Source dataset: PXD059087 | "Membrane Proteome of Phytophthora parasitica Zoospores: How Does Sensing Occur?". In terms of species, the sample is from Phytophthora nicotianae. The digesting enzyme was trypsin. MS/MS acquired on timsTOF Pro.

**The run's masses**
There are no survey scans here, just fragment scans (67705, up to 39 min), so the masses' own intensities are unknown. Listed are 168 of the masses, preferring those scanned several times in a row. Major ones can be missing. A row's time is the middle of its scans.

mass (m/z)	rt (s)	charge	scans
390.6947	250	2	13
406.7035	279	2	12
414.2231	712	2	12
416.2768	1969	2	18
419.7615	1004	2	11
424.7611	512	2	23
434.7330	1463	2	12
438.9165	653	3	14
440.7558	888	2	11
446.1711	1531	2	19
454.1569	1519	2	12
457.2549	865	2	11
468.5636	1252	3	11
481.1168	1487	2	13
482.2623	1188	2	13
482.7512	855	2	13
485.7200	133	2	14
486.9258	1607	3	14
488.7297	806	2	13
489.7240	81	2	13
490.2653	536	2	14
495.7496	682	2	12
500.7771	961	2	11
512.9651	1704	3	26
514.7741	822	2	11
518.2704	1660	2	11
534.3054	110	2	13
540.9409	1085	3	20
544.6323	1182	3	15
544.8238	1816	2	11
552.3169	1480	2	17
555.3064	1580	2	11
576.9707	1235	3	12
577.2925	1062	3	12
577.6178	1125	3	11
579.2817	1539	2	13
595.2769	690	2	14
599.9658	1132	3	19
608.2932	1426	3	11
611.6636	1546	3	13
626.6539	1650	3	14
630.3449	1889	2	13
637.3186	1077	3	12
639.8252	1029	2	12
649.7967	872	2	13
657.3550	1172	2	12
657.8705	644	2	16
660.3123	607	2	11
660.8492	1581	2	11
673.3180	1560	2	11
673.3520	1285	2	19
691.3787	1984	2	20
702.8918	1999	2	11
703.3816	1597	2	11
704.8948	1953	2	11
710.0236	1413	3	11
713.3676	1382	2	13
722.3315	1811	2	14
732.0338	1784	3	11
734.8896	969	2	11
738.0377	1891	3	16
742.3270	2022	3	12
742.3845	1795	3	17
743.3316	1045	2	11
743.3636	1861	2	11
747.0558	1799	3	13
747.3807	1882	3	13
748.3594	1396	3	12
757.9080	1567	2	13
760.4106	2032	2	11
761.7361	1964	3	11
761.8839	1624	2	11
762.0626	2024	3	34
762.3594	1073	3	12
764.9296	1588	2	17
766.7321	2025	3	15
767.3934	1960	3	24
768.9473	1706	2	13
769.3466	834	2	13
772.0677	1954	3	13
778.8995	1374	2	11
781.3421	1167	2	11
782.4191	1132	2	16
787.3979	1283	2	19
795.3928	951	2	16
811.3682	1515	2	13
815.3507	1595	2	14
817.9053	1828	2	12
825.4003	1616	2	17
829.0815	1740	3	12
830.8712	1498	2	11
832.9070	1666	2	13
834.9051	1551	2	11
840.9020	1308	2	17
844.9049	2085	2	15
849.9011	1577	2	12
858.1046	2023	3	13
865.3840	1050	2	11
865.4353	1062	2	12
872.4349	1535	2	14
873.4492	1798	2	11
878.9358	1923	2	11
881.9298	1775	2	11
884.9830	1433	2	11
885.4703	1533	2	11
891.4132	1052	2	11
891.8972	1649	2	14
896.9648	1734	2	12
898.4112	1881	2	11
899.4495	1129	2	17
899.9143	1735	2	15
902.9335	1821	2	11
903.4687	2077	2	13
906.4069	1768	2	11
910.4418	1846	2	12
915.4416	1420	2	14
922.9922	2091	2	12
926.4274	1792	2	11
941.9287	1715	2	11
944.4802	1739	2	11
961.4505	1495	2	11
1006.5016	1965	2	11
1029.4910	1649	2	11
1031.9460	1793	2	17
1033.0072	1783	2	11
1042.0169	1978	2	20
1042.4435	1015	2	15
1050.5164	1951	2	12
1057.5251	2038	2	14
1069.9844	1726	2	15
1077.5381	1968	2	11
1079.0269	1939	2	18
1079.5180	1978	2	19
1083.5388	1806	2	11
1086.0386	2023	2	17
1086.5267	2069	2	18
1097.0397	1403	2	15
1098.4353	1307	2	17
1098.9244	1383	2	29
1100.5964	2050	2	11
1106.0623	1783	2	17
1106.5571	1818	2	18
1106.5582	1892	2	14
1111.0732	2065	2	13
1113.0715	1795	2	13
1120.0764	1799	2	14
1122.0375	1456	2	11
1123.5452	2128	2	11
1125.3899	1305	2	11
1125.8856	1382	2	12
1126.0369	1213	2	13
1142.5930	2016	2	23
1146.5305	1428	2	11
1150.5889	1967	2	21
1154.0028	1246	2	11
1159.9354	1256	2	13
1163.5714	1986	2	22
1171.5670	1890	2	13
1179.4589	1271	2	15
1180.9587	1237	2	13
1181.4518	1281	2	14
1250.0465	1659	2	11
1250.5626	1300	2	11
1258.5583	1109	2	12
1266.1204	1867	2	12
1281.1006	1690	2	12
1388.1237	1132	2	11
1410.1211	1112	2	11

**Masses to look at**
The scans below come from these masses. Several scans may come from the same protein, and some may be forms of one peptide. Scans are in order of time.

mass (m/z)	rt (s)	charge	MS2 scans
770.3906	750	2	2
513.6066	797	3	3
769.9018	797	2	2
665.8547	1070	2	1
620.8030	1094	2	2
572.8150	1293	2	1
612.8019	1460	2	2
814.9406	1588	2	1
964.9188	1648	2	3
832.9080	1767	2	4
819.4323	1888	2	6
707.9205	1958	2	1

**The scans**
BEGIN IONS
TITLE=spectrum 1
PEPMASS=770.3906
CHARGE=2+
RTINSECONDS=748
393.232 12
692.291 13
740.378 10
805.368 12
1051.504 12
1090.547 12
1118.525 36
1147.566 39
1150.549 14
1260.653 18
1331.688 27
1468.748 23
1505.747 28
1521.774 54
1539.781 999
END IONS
Possible sequences:
1. AHAIGSGSEGALN(deam)NLK (confidence 0.45)
2. AHAIGSGSEGALNN(deam)LK (confidence 0.35)
3. other (confidence 0.20)
Protein: Proteasome subunit alpha type (AM587_10011840, W2G0V2), if the peptide is right
Fragment assignments, assuming the first: {"393.232": "b4", "1090.547": "y11", "1147.566": "y12", "1260.653": "y13", "1331.688": "y14", "1468.748": "y15", "1539.781": "p"}

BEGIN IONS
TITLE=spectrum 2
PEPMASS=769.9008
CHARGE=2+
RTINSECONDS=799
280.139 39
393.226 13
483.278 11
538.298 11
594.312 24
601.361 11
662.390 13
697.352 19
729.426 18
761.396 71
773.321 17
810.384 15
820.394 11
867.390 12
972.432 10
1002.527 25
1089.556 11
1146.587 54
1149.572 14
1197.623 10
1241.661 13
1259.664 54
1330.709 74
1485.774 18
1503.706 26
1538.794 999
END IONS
Possible sequences:
1. AHAIGSGSEGALNNLK (confidence 0.99)
Protein: Proteasome subunit alpha type (AM587_10011840, W2G0V2)
Fragment assignments: {"280.139": "b3", "393.226": "b4", "601.361": "y5", "729.426": "y7", "761.396": "p-NH3++", "810.384": "b9", "867.390": "b10", "1002.527": "y10", "1089.556": "y11", "1146.587": "y12", "1241.661": "y13-H2O", "1259.664": "y13", "1330.709": "y14", "1538.794": "p"}

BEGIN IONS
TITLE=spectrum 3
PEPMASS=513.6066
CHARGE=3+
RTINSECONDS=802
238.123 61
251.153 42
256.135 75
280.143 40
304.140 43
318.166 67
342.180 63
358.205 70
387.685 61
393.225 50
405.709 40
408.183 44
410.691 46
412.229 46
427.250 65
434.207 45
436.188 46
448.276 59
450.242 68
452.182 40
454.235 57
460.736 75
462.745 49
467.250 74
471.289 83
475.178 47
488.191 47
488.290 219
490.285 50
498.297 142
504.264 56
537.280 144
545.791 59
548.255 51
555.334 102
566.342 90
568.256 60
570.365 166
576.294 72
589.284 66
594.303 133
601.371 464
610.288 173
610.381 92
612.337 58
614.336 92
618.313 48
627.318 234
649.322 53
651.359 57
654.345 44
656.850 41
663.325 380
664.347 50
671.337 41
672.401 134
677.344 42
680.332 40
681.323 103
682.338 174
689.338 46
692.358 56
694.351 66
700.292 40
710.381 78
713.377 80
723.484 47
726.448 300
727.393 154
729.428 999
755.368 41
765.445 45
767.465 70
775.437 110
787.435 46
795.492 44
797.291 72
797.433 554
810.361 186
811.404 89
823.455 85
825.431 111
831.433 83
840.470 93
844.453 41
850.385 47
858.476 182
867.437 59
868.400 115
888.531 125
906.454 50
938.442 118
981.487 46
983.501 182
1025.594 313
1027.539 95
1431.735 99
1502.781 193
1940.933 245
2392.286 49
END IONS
The same neutral mass as scan 2, in a different charge state and at about the same time. Shared peaks include scan 2's b3, b4, y5 and y7.
Possible sequences:
1. AHAIGSGSEGALNNLK (confidence 0.99)
Protein: Proteasome subunit alpha type (AM587_10011840, W2G0V2)
Fragment assignments: {"280.143": "b3", "342.180": "int LNN", "393.225": "b4", "434.207": "b10++", "450.242": "b5", "488.290": "y4", "537.280": "b6", "576.294": "b7-H2O", "594.303": "b7", "601.371": "y5", "656.850": "y14-H2O++", "663.325": "b8-H2O", "672.401": "y6", "681.323": "b8", "729.428": "y7", "810.361": "b9", "840.470": "y8-H2O", "858.476": "y8", "938.442": "b11"}

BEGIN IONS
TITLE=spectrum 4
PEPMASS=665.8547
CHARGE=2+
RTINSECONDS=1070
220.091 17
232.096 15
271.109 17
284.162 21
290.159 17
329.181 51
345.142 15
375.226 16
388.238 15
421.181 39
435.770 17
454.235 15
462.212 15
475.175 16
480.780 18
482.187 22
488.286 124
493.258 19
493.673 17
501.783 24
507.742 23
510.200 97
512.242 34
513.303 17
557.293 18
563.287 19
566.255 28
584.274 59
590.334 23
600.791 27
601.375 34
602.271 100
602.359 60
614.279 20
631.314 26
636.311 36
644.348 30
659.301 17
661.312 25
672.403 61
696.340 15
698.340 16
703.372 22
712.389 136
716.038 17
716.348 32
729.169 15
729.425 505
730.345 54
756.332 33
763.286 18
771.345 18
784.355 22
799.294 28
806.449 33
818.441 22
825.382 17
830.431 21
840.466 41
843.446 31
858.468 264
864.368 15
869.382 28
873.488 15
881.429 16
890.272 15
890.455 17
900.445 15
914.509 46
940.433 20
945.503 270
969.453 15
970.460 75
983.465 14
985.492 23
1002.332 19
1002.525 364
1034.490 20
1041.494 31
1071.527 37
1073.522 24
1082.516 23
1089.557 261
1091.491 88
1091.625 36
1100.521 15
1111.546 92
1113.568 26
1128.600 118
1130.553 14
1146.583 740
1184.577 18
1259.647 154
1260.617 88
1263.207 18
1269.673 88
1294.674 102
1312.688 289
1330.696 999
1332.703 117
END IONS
Compared with scan 2, the neutral mass is about 208.09 Da lighter. The peaks in common include scan 2's y5, y7, y10, y11, y12 and y13. Moved by the same mass: that scan's b10 to 659.301 (b8 here).
Possible sequences:
1. AIGSGSEGALNNLK (confidence 0.99)
Protein: Proteasome subunit alpha type (AM587_10011840, W2G0V2)
Fragment assignments: {"329.181": "b4", "345.142": "int SEGA", "488.286": "y4", "493.258": "y10-NH3++", "584.274": "b7-H2O", "601.375": "y5", "602.271": "b7", "659.301": "b8", "672.403": "y6", "712.389": "y7-NH3", "729.425": "y7", "730.345": "b9", "840.466": "y8-H2O", "858.468": "y8", "940.433": "b11-NH3", "945.503": "y9", "985.492": "y10-NH3", "1002.525": "y10", "1071.527": "b12", "1089.557": "y11", "1146.583": "y12", "1184.577": "b13", "1259.647": "y13", "1330.696": "p"}

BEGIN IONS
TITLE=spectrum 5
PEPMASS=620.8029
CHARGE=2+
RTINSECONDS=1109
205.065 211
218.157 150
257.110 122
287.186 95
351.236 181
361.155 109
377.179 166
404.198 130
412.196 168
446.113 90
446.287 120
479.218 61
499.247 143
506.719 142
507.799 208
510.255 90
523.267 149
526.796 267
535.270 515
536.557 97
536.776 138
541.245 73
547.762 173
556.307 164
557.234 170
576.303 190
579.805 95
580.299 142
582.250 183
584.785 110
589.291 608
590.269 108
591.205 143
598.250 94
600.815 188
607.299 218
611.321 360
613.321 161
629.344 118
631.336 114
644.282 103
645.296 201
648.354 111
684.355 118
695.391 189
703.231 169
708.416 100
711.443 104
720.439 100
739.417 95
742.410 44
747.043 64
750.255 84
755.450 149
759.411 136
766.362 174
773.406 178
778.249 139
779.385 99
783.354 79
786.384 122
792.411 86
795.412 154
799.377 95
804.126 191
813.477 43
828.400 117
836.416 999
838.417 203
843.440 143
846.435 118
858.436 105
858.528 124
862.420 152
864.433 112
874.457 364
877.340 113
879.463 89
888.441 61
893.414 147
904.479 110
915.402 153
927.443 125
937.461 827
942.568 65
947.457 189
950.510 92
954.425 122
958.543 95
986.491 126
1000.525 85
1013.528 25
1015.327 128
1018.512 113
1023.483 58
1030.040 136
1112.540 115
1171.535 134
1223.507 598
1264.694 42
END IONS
Possible sequences:
1. GM(ox)VTGMIVTC(cam)R (confidence 0.99)
Protein: Alkaline phosphatase (AM587_10006774, W2IVI3)
Fragment assignments: {"205.065": "b2", "510.255": "y9-NH3++", "535.270": "y4", "648.354": "y5", "779.385": "y6", "836.416": "y7", "888.441": "b9-H2O", "937.461": "y8", "1018.512": "y9-H2O"}

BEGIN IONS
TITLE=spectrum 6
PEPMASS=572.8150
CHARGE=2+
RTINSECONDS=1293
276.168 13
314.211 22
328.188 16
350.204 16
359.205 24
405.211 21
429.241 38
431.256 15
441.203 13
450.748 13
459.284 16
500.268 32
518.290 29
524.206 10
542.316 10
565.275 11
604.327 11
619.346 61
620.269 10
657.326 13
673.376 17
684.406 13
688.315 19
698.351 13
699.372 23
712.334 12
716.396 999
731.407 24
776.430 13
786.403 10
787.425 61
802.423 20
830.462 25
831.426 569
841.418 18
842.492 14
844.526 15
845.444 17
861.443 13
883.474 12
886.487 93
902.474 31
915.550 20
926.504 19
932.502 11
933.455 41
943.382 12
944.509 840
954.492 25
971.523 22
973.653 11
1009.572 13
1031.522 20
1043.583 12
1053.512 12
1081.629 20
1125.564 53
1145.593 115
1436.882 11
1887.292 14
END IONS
Possible sequences:
1. TVLDPTLETR (confidence 0.99)
Protein: Alkaline phosphatase (AM587_10006774, W2IVI3)
Fragment assignments: {"276.168": "y2", "314.211": "b3", "328.188": "int VLD", "405.211": "y3", "429.241": "b4", "518.290": "y4", "619.346": "y5", "699.372": "y6-NH3", "716.396": "y6", "831.426": "y7", "926.504": "y8-H2O", "944.509": "y8", "1043.583": "y9"}

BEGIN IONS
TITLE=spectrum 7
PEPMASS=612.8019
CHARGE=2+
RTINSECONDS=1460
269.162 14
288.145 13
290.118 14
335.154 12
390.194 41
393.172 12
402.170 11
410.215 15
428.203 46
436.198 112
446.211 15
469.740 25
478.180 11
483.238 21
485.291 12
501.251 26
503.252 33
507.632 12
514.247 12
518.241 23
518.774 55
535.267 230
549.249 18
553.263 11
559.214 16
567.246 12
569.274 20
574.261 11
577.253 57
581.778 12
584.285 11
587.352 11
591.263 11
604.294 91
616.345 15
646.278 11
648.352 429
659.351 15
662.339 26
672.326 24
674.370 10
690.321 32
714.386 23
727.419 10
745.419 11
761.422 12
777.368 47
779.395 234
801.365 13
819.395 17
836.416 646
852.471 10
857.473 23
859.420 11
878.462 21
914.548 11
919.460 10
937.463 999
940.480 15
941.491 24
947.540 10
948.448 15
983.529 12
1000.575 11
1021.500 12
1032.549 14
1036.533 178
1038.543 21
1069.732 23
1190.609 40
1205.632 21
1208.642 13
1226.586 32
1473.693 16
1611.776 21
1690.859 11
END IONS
Against scan 5, the neutral mass is about 16.00 Da lighter. The peaks in common include that scan's y4, y5, y6, y7 and y8.
Possible sequences:
1. GMVTGMIVTC(cam)R (confidence 0.99)
Protein: Alkaline phosphatase (AM587_10006774, W2IVI3)
Fragment assignments: {"290.118": "int TGM", "335.154": "y2", "390.194": "y6++", "428.203": "b5-H2O", "436.198": "y3", "446.211": "b5", "518.241": "y4-NH3", "518.774": "y9++", "535.267": "y4", "577.253": "b6", "584.285": "y10++", "604.294": "p-NH3++", "648.352": "y5", "662.339": "a7", "672.326": "b7-H2O", "690.321": "b7", "779.395": "y6", "819.395": "y7-NH3", "836.416": "y7", "919.460": "y8-H2O", "937.463": "y8", "1036.533": "y9"}

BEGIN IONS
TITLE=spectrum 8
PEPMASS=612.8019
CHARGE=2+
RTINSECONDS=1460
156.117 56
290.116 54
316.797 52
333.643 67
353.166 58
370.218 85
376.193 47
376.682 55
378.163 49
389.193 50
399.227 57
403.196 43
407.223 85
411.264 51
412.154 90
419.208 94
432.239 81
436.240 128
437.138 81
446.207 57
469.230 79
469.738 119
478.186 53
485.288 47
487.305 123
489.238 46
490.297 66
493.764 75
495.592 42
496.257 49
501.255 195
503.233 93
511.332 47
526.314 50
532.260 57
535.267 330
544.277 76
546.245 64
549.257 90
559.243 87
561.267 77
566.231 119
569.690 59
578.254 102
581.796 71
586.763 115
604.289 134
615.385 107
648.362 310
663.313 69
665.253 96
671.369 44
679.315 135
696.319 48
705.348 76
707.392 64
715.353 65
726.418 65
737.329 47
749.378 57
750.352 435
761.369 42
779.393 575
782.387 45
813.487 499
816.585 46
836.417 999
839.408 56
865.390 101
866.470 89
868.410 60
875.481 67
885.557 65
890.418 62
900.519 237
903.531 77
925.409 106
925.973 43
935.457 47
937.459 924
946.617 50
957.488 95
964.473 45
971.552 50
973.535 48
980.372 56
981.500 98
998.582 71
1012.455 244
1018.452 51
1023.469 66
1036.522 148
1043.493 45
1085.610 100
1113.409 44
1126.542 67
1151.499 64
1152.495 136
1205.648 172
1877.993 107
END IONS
Same precursor as scan 7 and at about the same time. The peaks in common include that scan's b5, y4, y5, y6, y7, y8 and y9.
Possible sequences:
1. GMVTGMIVTC(cam)R (confidence 0.99)
Protein: Alkaline phosphatase (AM587_10006774, W2IVI3)
Fragment assignments: {"290.116": "int TGM", "389.193": "b4", "446.207": "b5", "469.230": "y8++", "535.267": "y4", "559.243": "b6-H2O", "604.289": "p-NH3++", "648.362": "y5", "761.369": "y6-H2O", "779.393": "y6", "836.417": "y7", "937.459": "y8", "1036.522": "y9"}
Probably mixed in: HQADNIANASPTLVLDR (3+, m/z 612.32): b5 566.231, y5 615.385, b6 679.315, b7 750.352, y7 813.487, y8 900.519, y9 971.552

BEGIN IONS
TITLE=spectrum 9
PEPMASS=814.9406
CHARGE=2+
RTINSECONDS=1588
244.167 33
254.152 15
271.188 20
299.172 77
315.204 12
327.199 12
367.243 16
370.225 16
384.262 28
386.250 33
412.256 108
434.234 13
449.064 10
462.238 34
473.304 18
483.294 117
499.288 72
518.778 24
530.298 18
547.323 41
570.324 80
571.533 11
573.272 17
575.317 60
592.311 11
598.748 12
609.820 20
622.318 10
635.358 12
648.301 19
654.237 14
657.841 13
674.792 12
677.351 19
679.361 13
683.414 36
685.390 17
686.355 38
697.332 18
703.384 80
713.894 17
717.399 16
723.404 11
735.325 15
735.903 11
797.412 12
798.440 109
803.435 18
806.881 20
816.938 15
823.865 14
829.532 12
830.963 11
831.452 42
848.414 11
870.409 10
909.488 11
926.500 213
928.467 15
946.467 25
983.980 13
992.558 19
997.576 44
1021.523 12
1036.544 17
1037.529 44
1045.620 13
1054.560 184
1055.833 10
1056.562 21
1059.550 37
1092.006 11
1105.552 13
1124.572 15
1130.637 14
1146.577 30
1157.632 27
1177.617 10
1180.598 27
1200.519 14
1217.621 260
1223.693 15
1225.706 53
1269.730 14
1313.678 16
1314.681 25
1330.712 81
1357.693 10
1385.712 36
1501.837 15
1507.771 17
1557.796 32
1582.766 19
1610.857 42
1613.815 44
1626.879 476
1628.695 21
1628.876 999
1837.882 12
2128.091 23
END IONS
Possible sequences:
1. AGGLIYQQDLSPAAPK (confidence 0.99)
Protein: Trafficking protein particle complex subunit (AM587_10010350, W2KMG5)
Fragment assignments: {"244.167": "y2", "299.172": "b4", "315.204": "y3", "384.262": "a5", "412.256": "b5", "483.294": "y5", "518.778": "y10-H2O++", "547.323": "a6", "570.324": "y6", "575.317": "b6", "683.414": "y7", "686.355": "b7-NH3", "703.384": "b7", "713.894": "y13-NH3++", "798.440": "y8", "831.452": "b8", "926.500": "y9", "928.467": "b9-H2O", "946.467": "b9", "1036.544": "y10-H2O", "1037.529": "y10-NH3", "1054.560": "y10", "1059.550": "b10", "1146.577": "b11", "1217.621": "y11", "1313.678": "y12-NH3", "1314.681": "b13", "1330.712": "y12", "1385.712": "b14", "1628.876": "p"}

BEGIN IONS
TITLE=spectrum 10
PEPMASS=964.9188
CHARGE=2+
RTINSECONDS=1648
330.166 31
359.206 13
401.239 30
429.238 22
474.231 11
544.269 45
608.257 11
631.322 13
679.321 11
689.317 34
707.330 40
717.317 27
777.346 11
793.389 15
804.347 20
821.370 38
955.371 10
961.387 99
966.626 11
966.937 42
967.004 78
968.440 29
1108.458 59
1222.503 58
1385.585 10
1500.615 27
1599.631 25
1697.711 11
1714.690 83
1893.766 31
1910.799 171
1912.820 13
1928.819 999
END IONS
Possible sequences:
1. TIDVDYNFDENEDSPR (confidence 0.99)
Protein: Alkaline phosphatase (AM587_10006774, W2IVI3)
Fragment assignments: {"330.166": "b3", "359.206": "y3", "401.239": "a4", "429.238": "b4", "474.231": "y4", "544.269": "b5", "689.317": "b6-H2O", "707.330": "b6", "717.317": "y6", "804.347": "b7-NH3", "821.370": "b7", "961.387": "y8", "968.440": "b8", "1108.458": "y9", "1222.503": "y10", "1385.585": "y11", "1500.615": "y12", "1599.631": "y13", "1714.690": "y14", "1928.819": "p"}

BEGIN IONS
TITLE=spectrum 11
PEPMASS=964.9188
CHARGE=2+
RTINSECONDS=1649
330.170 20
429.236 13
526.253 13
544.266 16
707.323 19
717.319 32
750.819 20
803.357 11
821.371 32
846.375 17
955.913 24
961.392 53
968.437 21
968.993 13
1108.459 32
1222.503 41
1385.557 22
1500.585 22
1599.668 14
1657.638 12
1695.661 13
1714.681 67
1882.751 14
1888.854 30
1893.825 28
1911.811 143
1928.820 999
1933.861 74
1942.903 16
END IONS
Same precursor as scan 10 and at about the same time. Shared peaks include scan 10's b8, y6, y8, y9, y10, y11, y12 and y14.
Possible sequences:
1. TIDVDYNFDENEDSPR (confidence 0.99)
Protein: Alkaline phosphatase (AM587_10006774, W2IVI3)
Fragment assignments: {"330.170": "b3", "429.236": "b4", "526.253": "b5-H2O", "544.266": "b5", "707.323": "b6", "717.319": "y6", "803.357": "b7-H2O", "821.371": "b7", "846.375": "y7", "955.913": "p-H2O++", "961.392": "y8", "968.437": "b8", "1108.459": "y9", "1222.503": "y10", "1385.557": "y11", "1500.585": "y12", "1599.668": "y13", "1657.638": "b14", "1714.681": "y14", "1928.820": "p"}

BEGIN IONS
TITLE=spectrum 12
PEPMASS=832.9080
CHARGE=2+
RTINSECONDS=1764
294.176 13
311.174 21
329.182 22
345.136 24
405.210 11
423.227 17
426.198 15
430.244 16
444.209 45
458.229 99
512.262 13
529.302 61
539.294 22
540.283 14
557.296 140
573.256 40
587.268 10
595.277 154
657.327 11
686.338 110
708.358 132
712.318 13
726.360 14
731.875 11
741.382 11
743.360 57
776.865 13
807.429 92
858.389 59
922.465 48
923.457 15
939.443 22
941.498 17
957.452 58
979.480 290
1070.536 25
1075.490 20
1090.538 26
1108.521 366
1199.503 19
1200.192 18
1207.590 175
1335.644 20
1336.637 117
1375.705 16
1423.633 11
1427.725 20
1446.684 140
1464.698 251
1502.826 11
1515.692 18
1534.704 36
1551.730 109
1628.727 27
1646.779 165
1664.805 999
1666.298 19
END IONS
Possible sequences:
1. ISQEVEGDVLGDEFK (confidence 0.99)
Protein: 40S ribosomal protein S6 (AM587_10015815, W2LNJ7)
Fragment assignments: {"311.174": "b3-H2O", "329.182": "b3", "405.210": "y3-H2O", "423.227": "y3", "444.209": "int SQEV", "458.229": "b4", "529.302": "a5", "539.294": "b5-H2O", "557.296": "b5", "595.277": "y5", "686.338": "b6", "708.358": "y6", "743.360": "b7", "807.429": "y7", "858.389": "b8", "922.465": "y8", "939.443": "b9-H2O", "957.452": "b9", "979.480": "y9", "1070.536": "b10", "1108.521": "y10", "1207.590": "y11", "1336.637": "y12", "1446.684": "y13-H2O", "1464.698": "y13", "1534.704": "y14-NH3", "1551.730": "y14", "1664.805": "p"}

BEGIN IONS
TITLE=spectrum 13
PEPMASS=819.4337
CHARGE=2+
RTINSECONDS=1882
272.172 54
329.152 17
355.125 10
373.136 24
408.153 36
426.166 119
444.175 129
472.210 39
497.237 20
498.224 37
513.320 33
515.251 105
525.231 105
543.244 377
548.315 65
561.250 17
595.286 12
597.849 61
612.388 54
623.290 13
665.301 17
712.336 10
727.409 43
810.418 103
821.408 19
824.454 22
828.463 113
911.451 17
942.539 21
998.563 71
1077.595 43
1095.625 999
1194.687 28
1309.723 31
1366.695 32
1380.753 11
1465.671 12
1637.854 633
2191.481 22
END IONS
Possible sequences:
1. AGEADVPGLTDVQIPR (confidence 0.99)
Protein: 40S ribosomal protein S6 (AM587_10015815, W2LNJ7)
Fragment assignments: {"272.172": "y2", "329.152": "b4", "373.136": "int GEAD", "426.166": "b5-H2O", "444.175": "b5", "513.320": "y4", "515.251": "a6", "525.231": "b6-H2O", "543.244": "b6", "548.315": "y10++", "597.849": "y11++", "612.388": "y5", "727.409": "y6", "810.418": "p-H2O++", "828.463": "y7", "911.451": "b10", "998.563": "y9", "1077.595": "y10-H2O", "1095.625": "y10", "1194.687": "y11", "1309.723": "y12", "1366.695": "b14", "1380.753": "y13", "1637.854": "p"}

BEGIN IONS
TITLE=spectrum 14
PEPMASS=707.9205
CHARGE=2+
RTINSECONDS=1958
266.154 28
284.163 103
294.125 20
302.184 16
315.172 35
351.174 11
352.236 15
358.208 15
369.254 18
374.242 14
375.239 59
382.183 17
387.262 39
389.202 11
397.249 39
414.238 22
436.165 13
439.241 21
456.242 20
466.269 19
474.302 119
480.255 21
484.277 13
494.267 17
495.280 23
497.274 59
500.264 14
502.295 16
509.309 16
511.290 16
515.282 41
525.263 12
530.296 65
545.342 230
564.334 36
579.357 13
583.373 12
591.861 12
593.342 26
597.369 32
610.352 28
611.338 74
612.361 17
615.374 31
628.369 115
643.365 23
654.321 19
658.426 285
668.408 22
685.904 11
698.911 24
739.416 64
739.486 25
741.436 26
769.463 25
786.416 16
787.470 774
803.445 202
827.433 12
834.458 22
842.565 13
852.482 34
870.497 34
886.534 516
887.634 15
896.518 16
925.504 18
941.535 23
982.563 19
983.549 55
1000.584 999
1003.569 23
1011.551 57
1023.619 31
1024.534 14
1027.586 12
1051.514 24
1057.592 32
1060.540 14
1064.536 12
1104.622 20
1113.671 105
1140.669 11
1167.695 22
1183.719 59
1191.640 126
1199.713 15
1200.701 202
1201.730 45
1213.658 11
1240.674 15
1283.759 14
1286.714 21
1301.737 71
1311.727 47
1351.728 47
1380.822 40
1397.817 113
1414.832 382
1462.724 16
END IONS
Possible sequences:
1. LTSINVELAVVTR (confidence 0.99)
Protein: Proteasome subunit alpha type (AM587_10011840, W2G0V2)
Fragment assignments: {"284.163": "b3-H2O", "358.208": "y3-NH3", "375.239": "y3", "397.249": "b4-H2O", "414.238": "int SINV", "474.302": "y4", "511.290": "b5-H2O", "545.342": "y5", "610.352": "b6-H2O", "611.338": "b6-NH3", "628.369": "b6", "658.426": "y6", "698.911": "p-H2O++", "769.463": "y7-H2O", "787.470": "y7", "852.482": "b8-H2O", "870.497": "b8", "886.534": "y8", "941.535": "b9", "982.563": "y9-H2O", "983.549": "y9-NH3", "1000.584": "y9", "1113.671": "y10", "1200.701": "y11", "1301.737": "y12", "1414.832": "p"}

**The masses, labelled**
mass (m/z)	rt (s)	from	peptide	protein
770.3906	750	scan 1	AHAIGSGSEGALN(deam)NLK (only a guess)	Proteasome subunit alpha type (W2G0V2), if the peptide is right
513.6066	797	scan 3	AHAIGSGSEGALNNLK	Proteasome subunit alpha type (W2G0V2)
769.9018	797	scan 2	AHAIGSGSEGALNNLK	Proteasome subunit alpha type (W2G0V2)
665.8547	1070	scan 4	AIGSGSEGALNNLK	Proteasome subunit alpha type (W2G0V2)
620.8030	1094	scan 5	GM(ox)VTGMIVTC(cam)R	Alkaline phosphatase (W2IVI3)
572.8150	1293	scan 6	TVLDPTLETR	Alkaline phosphatase (W2IVI3)
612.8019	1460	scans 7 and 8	GMVTGMIVTC(cam)R	Alkaline phosphatase (W2IVI3)
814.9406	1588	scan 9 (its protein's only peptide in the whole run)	AGGLIYQQDLSPAAPK	Trafficking protein particle complex subunit (W2KMG5) (rests on one peptide)
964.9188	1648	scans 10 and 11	TIDVDYNFDENEDSPR	Alkaline phosphatase (W2IVI3)
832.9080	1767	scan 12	ISQEVEGDVLGDEFK	40S ribosomal protein S6 (W2LNJ7)
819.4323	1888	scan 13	AGEADVPGLTDVQIPR	40S ribosomal protein S6 (W2LNJ7)
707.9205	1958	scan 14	LTSINVELAVVTR	Proteasome subunit alpha type (W2G0V2)

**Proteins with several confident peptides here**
- Scans 2, 3, 4 and 14: 3 peptides of Proteasome subunit alpha type (AM587_10011840, W2G0V2). These scans cover residues 170-185 and 213-225 of its 244 residues. Scan 1 may belong here too.
- Scans 5, 6, 7, 8, 10 and 11: 3 peptides of Alkaline phosphatase (AM587_10006774, W2IVI3). These scans cover residues 28-43, 63-72 and 133-143 of its 510 residues.
- Scans 12 and 13: 2 peptides of 40S ribosomal protein S6 (AM587_10015815, W2LNJ7). These scans cover residues 32-46 and 116-131 of its 242 residues.